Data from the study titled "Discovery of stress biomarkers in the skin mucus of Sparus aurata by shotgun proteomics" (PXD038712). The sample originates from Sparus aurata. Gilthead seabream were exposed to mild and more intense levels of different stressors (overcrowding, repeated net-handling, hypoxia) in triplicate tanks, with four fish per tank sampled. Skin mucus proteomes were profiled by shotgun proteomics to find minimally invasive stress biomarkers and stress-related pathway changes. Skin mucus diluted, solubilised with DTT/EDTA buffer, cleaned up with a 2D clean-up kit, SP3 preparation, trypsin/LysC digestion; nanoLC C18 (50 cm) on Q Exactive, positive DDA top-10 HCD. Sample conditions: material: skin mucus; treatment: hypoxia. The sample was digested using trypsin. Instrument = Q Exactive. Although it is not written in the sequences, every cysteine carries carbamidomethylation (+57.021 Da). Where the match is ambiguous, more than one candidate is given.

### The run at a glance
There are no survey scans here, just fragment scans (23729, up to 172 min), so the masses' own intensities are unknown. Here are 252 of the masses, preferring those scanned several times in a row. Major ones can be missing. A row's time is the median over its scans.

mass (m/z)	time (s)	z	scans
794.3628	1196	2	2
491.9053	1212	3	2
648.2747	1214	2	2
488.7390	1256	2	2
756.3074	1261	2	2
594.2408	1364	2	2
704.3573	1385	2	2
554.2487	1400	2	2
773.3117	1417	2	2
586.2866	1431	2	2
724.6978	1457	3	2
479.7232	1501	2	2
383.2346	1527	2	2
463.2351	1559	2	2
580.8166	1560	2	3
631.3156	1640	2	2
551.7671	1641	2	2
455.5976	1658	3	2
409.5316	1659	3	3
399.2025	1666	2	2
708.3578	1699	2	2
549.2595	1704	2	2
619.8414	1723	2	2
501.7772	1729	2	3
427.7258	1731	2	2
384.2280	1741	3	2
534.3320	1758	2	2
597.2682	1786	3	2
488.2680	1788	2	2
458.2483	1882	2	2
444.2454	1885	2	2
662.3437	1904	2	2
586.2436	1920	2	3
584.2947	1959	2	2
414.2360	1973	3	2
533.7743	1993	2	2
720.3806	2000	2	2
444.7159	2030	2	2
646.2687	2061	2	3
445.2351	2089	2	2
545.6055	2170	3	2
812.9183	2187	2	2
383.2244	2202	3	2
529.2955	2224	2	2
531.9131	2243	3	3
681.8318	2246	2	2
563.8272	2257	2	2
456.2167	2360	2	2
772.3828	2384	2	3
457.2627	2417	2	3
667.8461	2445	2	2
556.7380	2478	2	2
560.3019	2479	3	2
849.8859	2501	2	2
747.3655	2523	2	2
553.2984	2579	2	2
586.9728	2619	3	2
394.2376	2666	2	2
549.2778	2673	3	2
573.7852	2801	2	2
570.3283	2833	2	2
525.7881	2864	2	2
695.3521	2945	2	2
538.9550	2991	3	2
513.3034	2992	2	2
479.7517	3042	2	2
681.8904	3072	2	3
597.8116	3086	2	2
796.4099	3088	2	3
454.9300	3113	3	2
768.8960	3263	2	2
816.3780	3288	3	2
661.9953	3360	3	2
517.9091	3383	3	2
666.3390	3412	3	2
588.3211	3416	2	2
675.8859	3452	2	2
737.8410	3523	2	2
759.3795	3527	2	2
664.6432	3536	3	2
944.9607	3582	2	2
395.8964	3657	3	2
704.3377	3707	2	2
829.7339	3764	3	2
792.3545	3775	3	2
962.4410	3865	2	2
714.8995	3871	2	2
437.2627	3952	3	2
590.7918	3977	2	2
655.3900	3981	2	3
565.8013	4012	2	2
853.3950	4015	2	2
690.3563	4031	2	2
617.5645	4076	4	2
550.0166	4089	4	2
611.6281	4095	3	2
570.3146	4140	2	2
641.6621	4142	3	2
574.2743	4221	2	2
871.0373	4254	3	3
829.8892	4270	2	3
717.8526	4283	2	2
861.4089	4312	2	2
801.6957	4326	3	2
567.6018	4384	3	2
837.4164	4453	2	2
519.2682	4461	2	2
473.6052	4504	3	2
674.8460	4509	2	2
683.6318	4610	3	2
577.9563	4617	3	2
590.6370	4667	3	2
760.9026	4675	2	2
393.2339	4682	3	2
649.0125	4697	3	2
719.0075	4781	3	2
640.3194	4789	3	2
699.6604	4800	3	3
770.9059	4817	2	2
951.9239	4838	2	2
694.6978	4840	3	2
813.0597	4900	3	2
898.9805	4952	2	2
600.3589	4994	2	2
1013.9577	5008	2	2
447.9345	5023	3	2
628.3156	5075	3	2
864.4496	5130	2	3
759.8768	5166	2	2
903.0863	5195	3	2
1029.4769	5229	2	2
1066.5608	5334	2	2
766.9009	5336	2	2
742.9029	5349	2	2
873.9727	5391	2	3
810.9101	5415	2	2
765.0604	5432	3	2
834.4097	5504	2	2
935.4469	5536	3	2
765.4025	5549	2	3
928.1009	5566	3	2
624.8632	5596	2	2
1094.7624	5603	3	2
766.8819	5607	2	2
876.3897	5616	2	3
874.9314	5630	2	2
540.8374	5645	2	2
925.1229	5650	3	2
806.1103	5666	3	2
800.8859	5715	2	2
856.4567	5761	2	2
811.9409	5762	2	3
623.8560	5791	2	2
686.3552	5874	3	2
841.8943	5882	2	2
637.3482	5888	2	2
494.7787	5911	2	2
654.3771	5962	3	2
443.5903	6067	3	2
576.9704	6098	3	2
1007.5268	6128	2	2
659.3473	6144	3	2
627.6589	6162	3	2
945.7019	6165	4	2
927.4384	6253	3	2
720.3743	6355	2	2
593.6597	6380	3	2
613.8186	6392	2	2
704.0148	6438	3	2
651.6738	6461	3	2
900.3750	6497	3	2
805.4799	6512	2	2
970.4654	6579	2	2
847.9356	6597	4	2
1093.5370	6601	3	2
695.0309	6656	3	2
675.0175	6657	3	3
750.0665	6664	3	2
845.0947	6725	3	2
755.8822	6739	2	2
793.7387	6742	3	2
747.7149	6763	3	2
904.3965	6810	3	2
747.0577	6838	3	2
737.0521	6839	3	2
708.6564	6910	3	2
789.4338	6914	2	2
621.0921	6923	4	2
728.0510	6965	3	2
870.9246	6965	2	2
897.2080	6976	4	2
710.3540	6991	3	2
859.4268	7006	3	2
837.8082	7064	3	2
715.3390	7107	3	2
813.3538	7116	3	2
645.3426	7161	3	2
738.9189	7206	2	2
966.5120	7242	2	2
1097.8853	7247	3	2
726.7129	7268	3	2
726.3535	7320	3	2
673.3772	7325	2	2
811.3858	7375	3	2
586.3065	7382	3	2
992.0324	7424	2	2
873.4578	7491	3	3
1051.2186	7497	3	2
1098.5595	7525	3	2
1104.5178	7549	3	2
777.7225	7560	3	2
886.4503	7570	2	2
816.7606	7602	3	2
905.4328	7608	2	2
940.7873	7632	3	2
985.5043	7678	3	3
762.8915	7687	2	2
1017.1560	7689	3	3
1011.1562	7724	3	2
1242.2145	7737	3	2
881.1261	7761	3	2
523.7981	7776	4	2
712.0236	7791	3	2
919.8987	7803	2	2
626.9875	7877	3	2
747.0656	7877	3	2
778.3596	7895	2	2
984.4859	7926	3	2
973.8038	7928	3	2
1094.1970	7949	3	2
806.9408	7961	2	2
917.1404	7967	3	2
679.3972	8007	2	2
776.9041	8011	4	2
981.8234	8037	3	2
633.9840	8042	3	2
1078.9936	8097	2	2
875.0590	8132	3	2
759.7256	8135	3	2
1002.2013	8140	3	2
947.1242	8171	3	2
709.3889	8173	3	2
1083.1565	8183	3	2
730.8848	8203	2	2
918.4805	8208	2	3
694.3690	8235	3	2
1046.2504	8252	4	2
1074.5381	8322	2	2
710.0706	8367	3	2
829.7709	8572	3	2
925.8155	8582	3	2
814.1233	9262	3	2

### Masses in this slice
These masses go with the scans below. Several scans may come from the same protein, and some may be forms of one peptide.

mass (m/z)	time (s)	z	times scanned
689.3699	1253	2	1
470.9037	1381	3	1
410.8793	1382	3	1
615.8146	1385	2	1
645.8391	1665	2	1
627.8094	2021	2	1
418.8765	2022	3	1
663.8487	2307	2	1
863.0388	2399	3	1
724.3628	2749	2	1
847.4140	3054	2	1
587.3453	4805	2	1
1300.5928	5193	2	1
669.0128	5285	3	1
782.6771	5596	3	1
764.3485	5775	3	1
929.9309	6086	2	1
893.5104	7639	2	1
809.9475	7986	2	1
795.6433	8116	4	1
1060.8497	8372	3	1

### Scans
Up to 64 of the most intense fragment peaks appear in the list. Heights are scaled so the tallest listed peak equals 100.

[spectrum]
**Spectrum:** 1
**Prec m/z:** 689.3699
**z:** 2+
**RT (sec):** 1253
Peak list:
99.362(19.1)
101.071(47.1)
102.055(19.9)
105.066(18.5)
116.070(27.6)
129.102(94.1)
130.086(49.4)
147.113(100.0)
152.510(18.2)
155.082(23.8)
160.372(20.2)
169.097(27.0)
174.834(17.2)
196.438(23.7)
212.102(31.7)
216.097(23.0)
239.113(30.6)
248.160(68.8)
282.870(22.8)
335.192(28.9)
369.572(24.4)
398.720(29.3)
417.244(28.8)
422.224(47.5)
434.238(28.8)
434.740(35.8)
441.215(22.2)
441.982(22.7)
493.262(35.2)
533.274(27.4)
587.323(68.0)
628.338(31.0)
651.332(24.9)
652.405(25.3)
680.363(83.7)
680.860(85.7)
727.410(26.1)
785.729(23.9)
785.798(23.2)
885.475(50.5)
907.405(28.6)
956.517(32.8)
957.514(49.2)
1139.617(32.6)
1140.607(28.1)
Suggested sequence: RLAASEVSAASSTK - near certain, 99%
Protein: Echinoderm microtubule-associated protein-like 4 (LOC115597163, A0A671XS99)
Fragment annotation:
ion	m/z
y1	147.113
y2	248.160
y3	335.192
y4	422.224
y5	493.262
y7	651.332
b6	628.338
b7	727.410
b9	885.475
b10	956.517
y1-H2O	129.102
y1-NH3	130.086
b8-H2O²⁺	398.720
b9-H2O²⁺	434.238
p-H2O²⁺	680.363
p-NH3²⁺	680.860
immonium E	102.055

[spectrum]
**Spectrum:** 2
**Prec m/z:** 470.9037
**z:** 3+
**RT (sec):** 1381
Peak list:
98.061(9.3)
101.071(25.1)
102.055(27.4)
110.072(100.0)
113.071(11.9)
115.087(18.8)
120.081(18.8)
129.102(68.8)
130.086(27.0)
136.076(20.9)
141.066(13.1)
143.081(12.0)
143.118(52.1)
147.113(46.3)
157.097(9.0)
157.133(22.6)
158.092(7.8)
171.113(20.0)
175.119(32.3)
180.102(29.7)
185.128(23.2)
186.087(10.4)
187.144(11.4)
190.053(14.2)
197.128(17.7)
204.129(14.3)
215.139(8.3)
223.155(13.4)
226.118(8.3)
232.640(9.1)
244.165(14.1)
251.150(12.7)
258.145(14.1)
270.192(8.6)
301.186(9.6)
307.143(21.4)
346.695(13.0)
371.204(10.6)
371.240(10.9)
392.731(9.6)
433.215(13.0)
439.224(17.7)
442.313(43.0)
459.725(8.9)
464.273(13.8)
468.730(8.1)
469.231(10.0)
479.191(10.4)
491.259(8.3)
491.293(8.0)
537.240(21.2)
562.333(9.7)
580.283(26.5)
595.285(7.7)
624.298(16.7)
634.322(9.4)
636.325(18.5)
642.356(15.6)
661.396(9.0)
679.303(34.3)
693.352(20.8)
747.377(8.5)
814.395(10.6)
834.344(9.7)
Suggested sequence: RLHGLDEDAEQK - near certain, 99%
Protein: DNA replication licensing factor MCM4 (MCM4, A0A671UPS9)
Fragment annotation:
ion	m/z
y1	147.113
y7	834.344
b2	270.192
b3²⁺	204.129
b4	464.273
b4²⁺	232.640
b6²⁺	346.695
b8²⁺	468.730
y1-H2O	129.102
y1-NH3	130.086
y2-NH3	258.145
b8-H2O²⁺	459.725
immonium Q	101.071
immonium E	102.055
immonium H	110.072

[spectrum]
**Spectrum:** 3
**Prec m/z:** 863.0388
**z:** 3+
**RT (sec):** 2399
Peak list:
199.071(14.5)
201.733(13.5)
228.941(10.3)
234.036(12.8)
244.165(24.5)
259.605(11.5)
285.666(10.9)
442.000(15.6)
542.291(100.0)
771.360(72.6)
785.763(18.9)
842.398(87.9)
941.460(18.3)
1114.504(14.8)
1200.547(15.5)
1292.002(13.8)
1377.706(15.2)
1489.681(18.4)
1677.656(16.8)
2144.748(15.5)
Suggested sequence: SSSRN(deam)STSESFSESGDVAGGDPNSPK - toss-up, 55%
Protein: Programmed cell death protein 4 (pdcd4a, A0A671X7B3), if the peptide is right
Fragment annotation:
ion	m/z
y2	244.165
y5	542.291
y8	771.360
y9	842.398
y10	941.460
y13	1200.547

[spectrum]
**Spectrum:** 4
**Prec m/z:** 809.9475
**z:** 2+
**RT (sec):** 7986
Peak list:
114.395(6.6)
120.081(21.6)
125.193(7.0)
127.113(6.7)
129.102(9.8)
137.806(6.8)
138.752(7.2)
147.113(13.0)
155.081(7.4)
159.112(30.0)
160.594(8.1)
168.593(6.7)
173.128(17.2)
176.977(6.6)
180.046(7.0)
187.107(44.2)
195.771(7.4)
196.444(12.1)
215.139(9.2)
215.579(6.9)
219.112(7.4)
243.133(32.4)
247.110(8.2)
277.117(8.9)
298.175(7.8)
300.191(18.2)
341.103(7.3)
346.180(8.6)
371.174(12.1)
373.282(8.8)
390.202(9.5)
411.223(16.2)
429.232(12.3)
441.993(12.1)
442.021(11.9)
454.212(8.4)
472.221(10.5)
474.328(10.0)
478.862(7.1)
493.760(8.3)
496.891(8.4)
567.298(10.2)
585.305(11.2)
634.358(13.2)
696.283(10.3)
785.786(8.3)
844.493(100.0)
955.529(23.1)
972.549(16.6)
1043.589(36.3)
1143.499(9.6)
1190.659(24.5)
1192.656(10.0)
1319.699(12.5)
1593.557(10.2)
Suggested sequence: SVIEFAQPLCTILK - near certain, 99%
Protein: Protein FAM111A-like (LOC115589220, A0A671UJ99)
Fragment annotation:
ion	m/z
y1	147.113
y3	373.282
y4	474.328
y5	634.358
y7	844.493
y8	972.549
y9	1043.589
y10	1190.659
y11	1319.699
b2	187.107
b3	300.191
b4	429.232
y1-H2O	129.102
y8-NH3	955.529
b4-H2O	411.223
a2	159.112
TI internal	215.139
FA internal	219.112
IE internal	243.133
EF internal	277.117
PLC internal	371.174
IEF internal	390.202
PLCT internal	472.221
PLCTI internal	585.305
immonium F	120.081

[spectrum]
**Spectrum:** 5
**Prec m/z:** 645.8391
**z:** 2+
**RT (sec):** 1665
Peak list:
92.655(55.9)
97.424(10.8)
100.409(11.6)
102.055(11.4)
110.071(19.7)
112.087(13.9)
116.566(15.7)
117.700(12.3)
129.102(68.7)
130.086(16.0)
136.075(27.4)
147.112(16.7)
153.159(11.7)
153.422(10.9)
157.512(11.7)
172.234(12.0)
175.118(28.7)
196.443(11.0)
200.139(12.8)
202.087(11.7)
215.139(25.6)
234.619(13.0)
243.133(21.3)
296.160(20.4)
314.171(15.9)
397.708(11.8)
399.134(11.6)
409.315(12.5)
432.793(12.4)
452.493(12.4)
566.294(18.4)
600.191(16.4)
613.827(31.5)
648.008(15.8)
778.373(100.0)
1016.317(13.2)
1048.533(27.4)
Suggested sequence: ELAAKPDVYER - near certain, 98%
Protein: DNA replication licensing factor MCM4 (MCM4, A0A671UPS9)
Fragment annotation:
ion	m/z
y1	175.118
y4	566.294
y6	778.373
y9	1048.533
b2	243.133
b3	314.171
b3-H2O	296.160
a1	102.055
a2	215.139
immonium R-NH3	112.087
immonium Y	136.075

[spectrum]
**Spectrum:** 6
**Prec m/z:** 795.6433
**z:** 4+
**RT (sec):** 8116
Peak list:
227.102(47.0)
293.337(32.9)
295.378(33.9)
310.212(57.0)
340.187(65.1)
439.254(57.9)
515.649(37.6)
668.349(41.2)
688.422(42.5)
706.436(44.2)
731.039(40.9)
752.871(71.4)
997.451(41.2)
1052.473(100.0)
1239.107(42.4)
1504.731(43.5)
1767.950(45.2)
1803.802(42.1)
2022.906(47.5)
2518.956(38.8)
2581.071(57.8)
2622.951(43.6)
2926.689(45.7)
Suggested sequence: YASICQMNGLVPIVEPEILPDGDHDLQR - toss-up, 60%
Protein: Fructose-bisphosphate aldolase B (aldob, P53447), if the peptide is right
Fragment annotation:
ion	m/z
y5	668.349
y9	1052.473
y13	1504.731
y13²⁺	752.871
LVP internal	310.212
PEI internal	340.187
PIVE internal	439.254

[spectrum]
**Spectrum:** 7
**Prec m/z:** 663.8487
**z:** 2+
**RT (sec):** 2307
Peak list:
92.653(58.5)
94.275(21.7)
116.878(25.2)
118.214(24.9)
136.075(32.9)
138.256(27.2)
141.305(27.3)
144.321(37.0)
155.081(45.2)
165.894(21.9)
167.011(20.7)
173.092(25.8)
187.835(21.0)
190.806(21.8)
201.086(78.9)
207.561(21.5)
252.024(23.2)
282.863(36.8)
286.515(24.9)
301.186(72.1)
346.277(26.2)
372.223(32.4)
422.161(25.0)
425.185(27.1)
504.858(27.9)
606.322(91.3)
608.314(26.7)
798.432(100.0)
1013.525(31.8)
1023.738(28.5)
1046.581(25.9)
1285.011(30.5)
Suggested sequence: AELTNPTVEAPGK - very likely, 90%
Protein: Ribosomal RNA-processing protein 43 (EXOSC8, A0A671WR26)
Fragment annotation:
ion	m/z
y3	301.186
y4	372.223
y8	798.432
y10	1013.525
b2	201.086
a2	173.092

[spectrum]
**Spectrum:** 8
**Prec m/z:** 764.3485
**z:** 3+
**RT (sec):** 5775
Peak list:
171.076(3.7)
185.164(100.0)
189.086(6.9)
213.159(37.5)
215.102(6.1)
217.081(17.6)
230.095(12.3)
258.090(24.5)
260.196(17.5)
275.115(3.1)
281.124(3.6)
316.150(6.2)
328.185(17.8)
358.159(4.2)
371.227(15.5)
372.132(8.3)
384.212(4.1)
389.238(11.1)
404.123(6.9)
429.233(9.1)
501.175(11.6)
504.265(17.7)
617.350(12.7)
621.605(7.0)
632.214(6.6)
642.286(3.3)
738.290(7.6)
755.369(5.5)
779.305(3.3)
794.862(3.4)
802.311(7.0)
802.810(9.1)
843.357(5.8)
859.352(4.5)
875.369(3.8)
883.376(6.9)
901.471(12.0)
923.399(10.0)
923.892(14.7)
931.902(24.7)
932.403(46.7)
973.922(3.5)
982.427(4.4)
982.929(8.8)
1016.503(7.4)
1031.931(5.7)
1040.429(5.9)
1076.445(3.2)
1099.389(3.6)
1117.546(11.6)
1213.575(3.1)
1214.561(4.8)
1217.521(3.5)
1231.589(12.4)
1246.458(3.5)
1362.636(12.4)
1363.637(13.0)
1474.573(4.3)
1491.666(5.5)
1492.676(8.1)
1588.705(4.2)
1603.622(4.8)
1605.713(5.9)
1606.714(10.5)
Suggested sequence: IVDTPCNEMNTDHFLDEIK - near certain, 99%
Protein: Aminopeptidase like 1 (NPEPL1, A0A671YI76)
Fragment annotation:
ion	m/z
y2	260.196
y3	389.238
y4	504.265
y5	617.350
y7	901.471
y8	1016.503
y9	1117.546
y10	1231.589
y11	1362.636
y12	1491.666
y13	1605.713
y14²⁺	883.376
y15²⁺	931.902
y16²⁺	982.427
b2	213.159
b3	328.185
b4	429.233
y3-H2O	371.227
y10-H2O	1213.575
y10-NH3	1214.561
a2	185.164
DT-CO internal	189.086
VD internal	215.102
DT internal	217.081
PC-CO internal	230.095
PC internal	258.090
VDT internal	316.150
LDE internal	358.159
PCN internal	372.132
CNE internal	404.123
PCNE internal	501.175
PCNEM internal	632.214
y15²⁺ isotope	932.403
y16²⁺ isotope	982.929
y11 isotope	1363.637
y12 isotope	1492.676
y13 isotope	1606.714

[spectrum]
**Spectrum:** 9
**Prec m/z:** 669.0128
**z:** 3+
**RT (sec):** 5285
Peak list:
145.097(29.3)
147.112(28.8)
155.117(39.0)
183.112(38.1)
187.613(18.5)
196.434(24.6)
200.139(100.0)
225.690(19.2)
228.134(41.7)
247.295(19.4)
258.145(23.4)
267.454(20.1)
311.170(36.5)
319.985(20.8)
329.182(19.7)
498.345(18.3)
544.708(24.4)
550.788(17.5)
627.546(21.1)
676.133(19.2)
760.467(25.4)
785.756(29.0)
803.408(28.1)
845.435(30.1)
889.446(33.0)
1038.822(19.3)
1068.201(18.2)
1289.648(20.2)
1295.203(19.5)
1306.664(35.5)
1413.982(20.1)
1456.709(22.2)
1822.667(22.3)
Suggested sequence: NLTAGELGEFKDQLNVEK - very likely, 90%
Protein: PYD and CARD domain containing (LOC115567534, A0A671Y486)
Fragment annotation:
ion	m/z
y1	147.112
y7	845.435
y11	1306.664
y14²⁺	803.408
y16²⁺	889.446
b2	228.134
b3	329.182
y2-H2O	258.145
b3-H2O	311.170
a2	200.139

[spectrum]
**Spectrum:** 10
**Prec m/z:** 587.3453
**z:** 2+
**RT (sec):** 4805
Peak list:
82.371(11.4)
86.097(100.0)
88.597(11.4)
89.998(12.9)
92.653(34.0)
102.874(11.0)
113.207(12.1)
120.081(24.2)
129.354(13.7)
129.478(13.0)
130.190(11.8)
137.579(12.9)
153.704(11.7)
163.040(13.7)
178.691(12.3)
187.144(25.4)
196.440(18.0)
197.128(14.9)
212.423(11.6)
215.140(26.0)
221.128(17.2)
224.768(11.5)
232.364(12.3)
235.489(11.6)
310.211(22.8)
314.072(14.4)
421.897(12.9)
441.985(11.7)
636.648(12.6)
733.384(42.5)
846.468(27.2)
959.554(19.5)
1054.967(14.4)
Suggested sequence: LTLLTSELQR - very likely, 90%
Protein: Syntaxin-7 (STX7, A0A671YGJ0)
Fragment annotation:
ion	m/z
y6	733.384
y7	846.468
y8	959.554
b2	215.140
b2-H2O	197.128
b3-H2O	310.211
a2	187.144
immonium L/I	86.097

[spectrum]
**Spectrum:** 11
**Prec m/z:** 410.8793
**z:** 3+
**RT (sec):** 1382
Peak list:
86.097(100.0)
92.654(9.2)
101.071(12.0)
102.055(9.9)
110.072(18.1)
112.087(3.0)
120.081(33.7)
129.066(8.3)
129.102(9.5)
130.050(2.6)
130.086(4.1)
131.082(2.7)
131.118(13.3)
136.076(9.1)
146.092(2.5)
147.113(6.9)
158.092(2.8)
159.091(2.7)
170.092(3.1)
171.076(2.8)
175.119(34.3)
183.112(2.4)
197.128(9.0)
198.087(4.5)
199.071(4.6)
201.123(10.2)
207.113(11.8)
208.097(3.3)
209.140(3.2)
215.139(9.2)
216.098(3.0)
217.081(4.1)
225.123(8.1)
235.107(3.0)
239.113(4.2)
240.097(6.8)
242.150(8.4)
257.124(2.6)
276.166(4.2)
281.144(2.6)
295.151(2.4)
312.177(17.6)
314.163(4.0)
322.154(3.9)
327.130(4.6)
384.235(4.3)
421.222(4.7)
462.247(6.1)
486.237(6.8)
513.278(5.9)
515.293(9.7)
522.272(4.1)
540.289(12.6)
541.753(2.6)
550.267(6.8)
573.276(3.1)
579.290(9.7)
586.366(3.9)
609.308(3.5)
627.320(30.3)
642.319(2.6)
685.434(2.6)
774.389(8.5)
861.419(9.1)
Suggested sequence: IQQSFSEVHR - near certain, 99%
Protein: Protein FAM111A-like (LOC115589220, A0A671UJ99)
Fragment annotation:
ion	m/z
y1	175.119
y2	312.177
y4	540.289
y5	627.320
y5²⁺	314.163
y6	774.389
y7	861.419
b2	242.150
y1-NH3	158.092
y2-NH3	295.151
y4-H2O	522.272
y5-H2O	609.308
y8-H2O²⁺	486.237
y9-H2O²⁺	550.267
b2-NH3	225.123
QS-H2O internal	198.087
SE-H2O internal	199.071
SF-CO internal	207.113
QS internal	216.098
SE internal	217.081
SF internal	235.107
QQ internal	257.124
immonium L/I	86.097
immonium Q	101.071
immonium E	102.055
immonium H	110.072
immonium R-NH3	112.087
immonium F	120.081

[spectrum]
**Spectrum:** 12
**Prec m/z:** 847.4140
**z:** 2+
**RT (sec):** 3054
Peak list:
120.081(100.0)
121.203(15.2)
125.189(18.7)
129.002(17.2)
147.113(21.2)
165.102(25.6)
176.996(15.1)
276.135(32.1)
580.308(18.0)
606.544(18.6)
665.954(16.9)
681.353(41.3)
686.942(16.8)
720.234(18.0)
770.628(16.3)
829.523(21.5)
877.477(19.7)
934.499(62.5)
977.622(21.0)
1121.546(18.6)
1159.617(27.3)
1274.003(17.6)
Suggested sequence: FQDSGPQGPVGSVYQK - very likely, 90%
Protein: Drebrin-like b (DBNL, A0A671YCF7)
Fragment annotation:
ion	m/z
y1	147.113
y6	681.353
y8	877.477
y9	934.499
y11	1159.617
y11²⁺	580.308
b2	276.135
immonium F	120.081

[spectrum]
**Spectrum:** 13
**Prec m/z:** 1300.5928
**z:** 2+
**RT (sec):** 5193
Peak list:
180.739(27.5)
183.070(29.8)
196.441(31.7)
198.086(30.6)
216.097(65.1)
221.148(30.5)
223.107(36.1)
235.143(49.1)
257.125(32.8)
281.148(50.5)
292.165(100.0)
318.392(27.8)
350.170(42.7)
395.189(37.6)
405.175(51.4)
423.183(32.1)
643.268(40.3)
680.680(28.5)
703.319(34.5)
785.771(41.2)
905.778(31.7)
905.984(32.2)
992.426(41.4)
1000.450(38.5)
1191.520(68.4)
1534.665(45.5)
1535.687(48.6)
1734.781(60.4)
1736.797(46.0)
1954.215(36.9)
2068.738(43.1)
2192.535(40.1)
Suggested sequence: GEYKPSGSADQASQQSLYTASYVY - very likely, 90%
Protein: Fructose-bisphosphate aldolase B (aldob, P53447)
Fragment annotation:
ion	m/z
y2	281.148
y6	703.319
b10	992.426
b12	1191.520
b15	1534.665
b17	1734.781
GSA-H2O internal	198.086
GSA internal	216.097
SYV internal	350.170
YTAS internal	423.183

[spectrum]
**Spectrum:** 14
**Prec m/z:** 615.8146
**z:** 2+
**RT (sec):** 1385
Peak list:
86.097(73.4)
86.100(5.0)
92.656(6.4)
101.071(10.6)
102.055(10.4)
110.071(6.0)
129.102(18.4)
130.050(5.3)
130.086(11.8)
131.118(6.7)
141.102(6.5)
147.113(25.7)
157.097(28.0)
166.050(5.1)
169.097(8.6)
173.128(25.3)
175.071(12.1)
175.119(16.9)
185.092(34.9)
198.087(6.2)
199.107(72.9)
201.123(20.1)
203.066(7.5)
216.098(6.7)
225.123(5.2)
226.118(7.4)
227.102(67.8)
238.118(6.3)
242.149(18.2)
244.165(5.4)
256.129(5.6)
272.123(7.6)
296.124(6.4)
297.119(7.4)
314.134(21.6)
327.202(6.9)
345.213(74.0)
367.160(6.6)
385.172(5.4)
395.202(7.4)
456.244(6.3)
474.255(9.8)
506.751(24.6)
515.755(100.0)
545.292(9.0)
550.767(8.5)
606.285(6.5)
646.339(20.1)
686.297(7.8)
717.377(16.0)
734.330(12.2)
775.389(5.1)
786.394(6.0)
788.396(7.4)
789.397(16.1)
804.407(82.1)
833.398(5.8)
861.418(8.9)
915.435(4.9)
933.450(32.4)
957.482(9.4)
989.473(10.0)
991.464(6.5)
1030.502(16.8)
Same neutral mass as scan 11, in a different charge state and at about the same time. The peaks in common include that scan's b2, y1 and y7.
Suggested sequence: IQQSFSEVHR - toss-up, 60% / VTPLGVDDTADK - long shot, 10%
The evidence is split between these peptides.
Protein: Protein FAM111A-like (LOC115589220, A0A671UJ99), if the peptide is right
Fragment annotation for the first candidate:
ion	m/z
y1	175.119
y7	861.418
y8	989.473
b2	242.149
y9-NH3²⁺	550.767
b2-NH3	225.123
immonium L/I	86.097
immonium Q	101.071
immonium E	102.055
immonium H	110.071

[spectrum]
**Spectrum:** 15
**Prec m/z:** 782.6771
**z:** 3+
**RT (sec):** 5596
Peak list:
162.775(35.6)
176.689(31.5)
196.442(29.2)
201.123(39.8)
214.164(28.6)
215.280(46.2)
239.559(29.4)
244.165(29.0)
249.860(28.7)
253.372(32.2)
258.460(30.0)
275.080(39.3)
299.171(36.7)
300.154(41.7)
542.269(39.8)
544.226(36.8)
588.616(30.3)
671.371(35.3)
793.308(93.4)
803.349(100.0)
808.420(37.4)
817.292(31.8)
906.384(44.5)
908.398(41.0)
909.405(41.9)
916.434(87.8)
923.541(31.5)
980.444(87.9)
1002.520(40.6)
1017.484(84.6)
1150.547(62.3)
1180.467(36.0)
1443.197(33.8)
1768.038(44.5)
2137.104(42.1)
Suggested sequence: DGRFSDDLCNFTLSDNENPK at M+2 - very likely, 90%
Protein: Protein FAM111A-like (LOC115589220, A0A671UJ99)
Fragment annotation:
ion	m/z
y2	244.165
y7	803.349
y8	916.434
y9	1017.484
b7	793.308
b8	906.384
b10	1180.467

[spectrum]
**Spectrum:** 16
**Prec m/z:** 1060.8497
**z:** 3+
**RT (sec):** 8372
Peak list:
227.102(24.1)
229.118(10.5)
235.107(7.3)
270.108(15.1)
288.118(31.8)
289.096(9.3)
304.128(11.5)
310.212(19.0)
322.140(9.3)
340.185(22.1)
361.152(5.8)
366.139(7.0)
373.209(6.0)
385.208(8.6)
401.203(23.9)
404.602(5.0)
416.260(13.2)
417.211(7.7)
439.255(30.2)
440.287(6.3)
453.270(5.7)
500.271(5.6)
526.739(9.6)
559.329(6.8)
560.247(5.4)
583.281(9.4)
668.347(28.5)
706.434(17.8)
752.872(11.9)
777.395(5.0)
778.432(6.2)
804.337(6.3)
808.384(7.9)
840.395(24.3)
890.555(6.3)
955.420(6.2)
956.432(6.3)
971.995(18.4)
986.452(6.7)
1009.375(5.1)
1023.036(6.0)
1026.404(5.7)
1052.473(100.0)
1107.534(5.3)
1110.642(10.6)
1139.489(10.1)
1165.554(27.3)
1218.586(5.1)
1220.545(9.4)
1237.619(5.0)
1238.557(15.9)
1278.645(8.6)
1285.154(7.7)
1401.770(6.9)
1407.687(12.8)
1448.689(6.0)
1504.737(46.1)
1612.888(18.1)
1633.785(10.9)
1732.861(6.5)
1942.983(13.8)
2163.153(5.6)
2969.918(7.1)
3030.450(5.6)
Suggested sequence: YASICQMN(deam)GLVPIVEPEILPDGDHDLQR - very likely, 85% / YASICQ(deam)MNGLVPIVEPEILPDGDHDLQR - long shot, 10%
The peaks do not settle the modification site.
Protein: Fructose-bisphosphate aldolase B (aldob, P53447)
Fragment annotation for the first candidate:
ion	m/z
y3	416.260
y5	668.347
y7	840.395
y8	955.420
y9	1052.473
y9²⁺	526.739
y10	1165.554
y10²⁺	583.281
y11	1278.645
y12	1407.687
y13	1504.737
y13²⁺	752.872
y14	1633.785
y15	1732.861
y17	1942.983
y17²⁺	971.995
b2	235.107
b3	322.140
b9	1026.404
b10	1139.489
b11	1238.557
b13	1448.689
y14-H2O²⁺	808.384
b3-H2O	304.128
b4-H2O	417.211
b9-NH3	1009.375
b11-H2O	1220.545
EP internal	227.102
VE internal	229.118
PDG internal	270.108
CQ internal	289.096
LVP internal	310.212
PEI internal	340.185
SIC internal	361.152
N(deam)GLV internal	385.208
PIVE internal	439.255
PEIL internal	453.270
y8 isotope	956.432

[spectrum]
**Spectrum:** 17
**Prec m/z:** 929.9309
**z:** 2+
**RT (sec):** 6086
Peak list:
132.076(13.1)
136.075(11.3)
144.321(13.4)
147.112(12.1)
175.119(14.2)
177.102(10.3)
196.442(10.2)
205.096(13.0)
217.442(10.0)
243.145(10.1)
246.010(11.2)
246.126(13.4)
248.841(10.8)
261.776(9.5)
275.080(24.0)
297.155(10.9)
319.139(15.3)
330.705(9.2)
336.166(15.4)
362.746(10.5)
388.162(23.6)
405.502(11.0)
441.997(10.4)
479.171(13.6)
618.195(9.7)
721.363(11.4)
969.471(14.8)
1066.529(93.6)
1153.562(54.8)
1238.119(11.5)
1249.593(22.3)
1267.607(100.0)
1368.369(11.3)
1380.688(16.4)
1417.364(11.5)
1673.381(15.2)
Suggested sequence: GFNCINSPTFAEQFAR - near certain, 99%
Protein: SKI2 subunit of superkiller complex (SKIC2, A0A671WY58)
Fragment annotation:
ion	m/z
y1	175.119
y6	721.363
y8	969.471
y9	1066.529
y10	1153.562
y11	1267.607
y12	1380.688
b2	205.096
b3	319.139
b4	479.171
y11-H2O	1249.593
a2	177.102
NC internal	275.080
NCI internal	388.162

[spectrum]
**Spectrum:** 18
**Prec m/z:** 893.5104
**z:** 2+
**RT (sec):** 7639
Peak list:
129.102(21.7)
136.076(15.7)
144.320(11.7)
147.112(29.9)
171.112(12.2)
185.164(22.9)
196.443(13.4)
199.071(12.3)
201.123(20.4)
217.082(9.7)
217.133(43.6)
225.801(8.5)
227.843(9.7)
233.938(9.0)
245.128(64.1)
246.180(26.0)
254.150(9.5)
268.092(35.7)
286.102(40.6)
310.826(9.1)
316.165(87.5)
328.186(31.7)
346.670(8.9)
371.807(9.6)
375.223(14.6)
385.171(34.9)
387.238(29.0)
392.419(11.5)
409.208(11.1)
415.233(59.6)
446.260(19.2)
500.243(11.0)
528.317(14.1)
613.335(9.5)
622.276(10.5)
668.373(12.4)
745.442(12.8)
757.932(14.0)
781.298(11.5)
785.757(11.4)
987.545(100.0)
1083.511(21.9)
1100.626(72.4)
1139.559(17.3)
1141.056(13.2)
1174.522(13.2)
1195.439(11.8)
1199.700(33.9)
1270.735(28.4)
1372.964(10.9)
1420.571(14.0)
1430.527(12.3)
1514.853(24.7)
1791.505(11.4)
Suggested sequence: ASIPFAVIGSNQLIEVK - near certain, 99%
Protein: Zgc:63587 (zgc:63587, A0A671TJX2)
Fragment annotation:
ion	m/z
y1	147.112
y2	246.180
y3	375.223
y9	987.545
y10	1100.626
y11	1199.700
y12	1270.735
y14	1514.853
y14²⁺	757.932
y1-H2O	129.102
b3-H2O	254.150
b7-H2O	668.373
PFA internal	316.165
PFAV internal	415.233
PFAVI internal	528.317

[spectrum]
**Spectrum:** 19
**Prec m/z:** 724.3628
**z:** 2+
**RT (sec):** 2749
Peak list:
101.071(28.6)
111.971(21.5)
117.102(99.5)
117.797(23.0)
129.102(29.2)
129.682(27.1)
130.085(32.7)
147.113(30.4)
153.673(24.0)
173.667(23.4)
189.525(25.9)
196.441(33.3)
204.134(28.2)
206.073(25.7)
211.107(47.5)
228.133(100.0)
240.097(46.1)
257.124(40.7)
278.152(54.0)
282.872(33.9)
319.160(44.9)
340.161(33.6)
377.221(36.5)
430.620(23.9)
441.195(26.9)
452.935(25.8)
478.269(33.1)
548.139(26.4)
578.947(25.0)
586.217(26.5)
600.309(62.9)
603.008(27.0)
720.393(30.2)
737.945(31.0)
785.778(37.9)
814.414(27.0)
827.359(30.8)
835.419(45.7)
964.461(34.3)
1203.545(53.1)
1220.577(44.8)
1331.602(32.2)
Suggested sequence: VQQQEDELTVMK - very likely, 90%
Protein: Echinoderm microtubule-associated protein-like 4 (LOC115597163, A0A671XS99)
Fragment annotation:
ion	m/z
y1	147.113
y2	278.152
y3	377.221
y4	478.269
y6	720.393
y7	835.419
y8	964.461
y10	1220.577
b2	228.133
y1-H2O	129.102
y1-NH3	130.085
y10-NH3	1203.545
y11-NH3	1331.602
b2-NH3	211.107
immonium Q	101.071

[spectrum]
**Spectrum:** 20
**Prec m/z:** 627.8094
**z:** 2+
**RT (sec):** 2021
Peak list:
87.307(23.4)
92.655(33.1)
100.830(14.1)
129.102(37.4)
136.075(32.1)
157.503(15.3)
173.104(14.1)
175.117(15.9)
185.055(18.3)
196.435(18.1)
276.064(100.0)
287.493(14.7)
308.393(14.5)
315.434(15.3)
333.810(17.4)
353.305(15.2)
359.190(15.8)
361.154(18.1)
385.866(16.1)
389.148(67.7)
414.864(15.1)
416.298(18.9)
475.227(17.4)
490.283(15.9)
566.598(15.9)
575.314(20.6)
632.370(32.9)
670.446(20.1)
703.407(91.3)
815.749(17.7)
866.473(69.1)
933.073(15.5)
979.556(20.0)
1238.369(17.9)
Suggested sequence: CDLYASELRK - near certain, 99%
Protein: B30.2/SPRY domain-containing protein (A0A671Y9Y9)
Fragment annotation:
ion	m/z
y3	416.298
y5	632.370
y6	703.407
y7	866.473
y8	979.556
y8²⁺	490.283
b2	276.064
b3	389.148
y1-H2O	129.102
a3	361.154
immonium Y	136.075

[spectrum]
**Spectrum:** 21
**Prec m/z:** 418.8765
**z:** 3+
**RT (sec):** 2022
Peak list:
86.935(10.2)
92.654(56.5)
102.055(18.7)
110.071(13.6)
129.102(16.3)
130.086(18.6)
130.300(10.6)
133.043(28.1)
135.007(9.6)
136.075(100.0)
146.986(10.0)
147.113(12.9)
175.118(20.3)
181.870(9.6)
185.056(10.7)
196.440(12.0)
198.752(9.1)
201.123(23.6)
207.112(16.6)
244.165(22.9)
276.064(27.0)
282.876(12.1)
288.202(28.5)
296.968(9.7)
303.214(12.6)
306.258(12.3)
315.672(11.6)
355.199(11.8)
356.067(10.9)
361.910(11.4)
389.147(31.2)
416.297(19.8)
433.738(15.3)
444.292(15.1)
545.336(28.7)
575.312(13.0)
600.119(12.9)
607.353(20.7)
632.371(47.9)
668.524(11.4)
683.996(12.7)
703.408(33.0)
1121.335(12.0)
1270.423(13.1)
Same neutral mass as scan 20, in a different charge state and at about the same time. Recurring here: scan 20's b2, b3, y3, y5 and y6.
Suggested sequence: CDLYASELRK - near certain, 99%
Protein: B30.2/SPRY domain-containing protein (A0A671Y9Y9)
Fragment annotation:
ion	m/z
y1	147.113
y2	303.214
y3	416.297
y4	545.336
y5	632.371
y6	703.408
y7²⁺	433.738
b2	276.064
b3	389.147
y1-H2O	129.102
y1-NH3	130.086
a1	133.043
immonium E	102.055
immonium Y	136.075

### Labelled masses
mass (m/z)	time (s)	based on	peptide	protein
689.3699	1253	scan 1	RLAASEVSAASSTK	Echinoderm microtubule-associated protein-like 4 (A0A671XS99)
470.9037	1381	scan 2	RLHGLDEDAEQK	MCM4
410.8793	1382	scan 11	IQQSFSEVHR	Protein FAM111A-like (A0A671UJ99)
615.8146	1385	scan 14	IQQSFSEVHR (uncertain)	Protein FAM111A-like (A0A671UJ99), if the peptide is right
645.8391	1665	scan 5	ELAAKPDVYER	MCM4
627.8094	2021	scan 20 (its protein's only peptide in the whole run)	CDLYASELRK	B30.2/SPRY domain-containing protein (A0A671Y9Y9) (rests on one peptide)
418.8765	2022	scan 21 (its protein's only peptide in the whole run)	CDLYASELRK	B30.2/SPRY domain-containing protein (A0A671Y9Y9) (rests on one peptide)
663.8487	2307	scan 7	AELTNPTVEAPGK	EXOSC8
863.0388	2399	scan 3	SSSRN(deam)STSESFSESGDVAGGDPNSPK (uncertain)	pdcd4a, if the peptide is right
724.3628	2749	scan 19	VQQQEDELTVMK	Echinoderm microtubule-associated protein-like 4 (A0A671XS99)
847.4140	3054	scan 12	FQDSGPQGPVGSVYQK	DBNL
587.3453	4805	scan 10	LTLLTSELQR	STX7
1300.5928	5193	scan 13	GEYKPSGSADQASQQSLYTASYVY	aldob
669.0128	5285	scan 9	NLTAGELGEFKDQLNVEK	PYD and CARD domain containing (A0A671Y486)
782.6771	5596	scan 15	DGRFSDDLCNFTLSDNENPK at M+2	Protein FAM111A-like (A0A671UJ99)
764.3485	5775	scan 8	IVDTPCNEMNTDHFLDEIK	NPEPL1
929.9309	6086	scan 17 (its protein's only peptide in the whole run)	GFNCINSPTFAEQFAR	SKIC2 (rests on one peptide)
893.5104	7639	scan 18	ASIPFAVIGSNQLIEVK	Zgc:63587 (A0A671TJX2)
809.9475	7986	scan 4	SVIEFAQPLCTILK	Protein FAM111A-like (A0A671UJ99)
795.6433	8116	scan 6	YASICQMNGLVPIVEPEILPDGDHDLQR (uncertain)	aldob, if the peptide is right
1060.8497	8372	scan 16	YASICQMN(deam)GLVPIVEPEILPDGDHDLQR (site uncertain)	aldob

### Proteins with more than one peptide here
- Scans 1 and 19: 2 peptides of Echinoderm microtubule-associated protein-like 4 (LOC115597163, A0A671XS99). These scans cover residues 31-42 and 51-64 of its 997 residues.
- Scans 2 and 5: 2 peptides of DNA replication licensing factor MCM4 (MCM4, A0A671UPS9). These scans cover residues 423-434 and 446-456 of its 859 residues.
- Scans 4, 11 and 15: 3 peptides of Protein FAM111A-like (LOC115589220, A0A671UJ99). These scans cover residues 162-181, 296-305 and 534-547 of its 580 residues. Scan 14 may belong here too.
- Scans 13 and 16: 2 peptides of Fructose-bisphosphate aldolase B (aldob, P53447). These scans cover residues 174-201 and 341-364 of its 364 residues. Scan 6 may belong here too.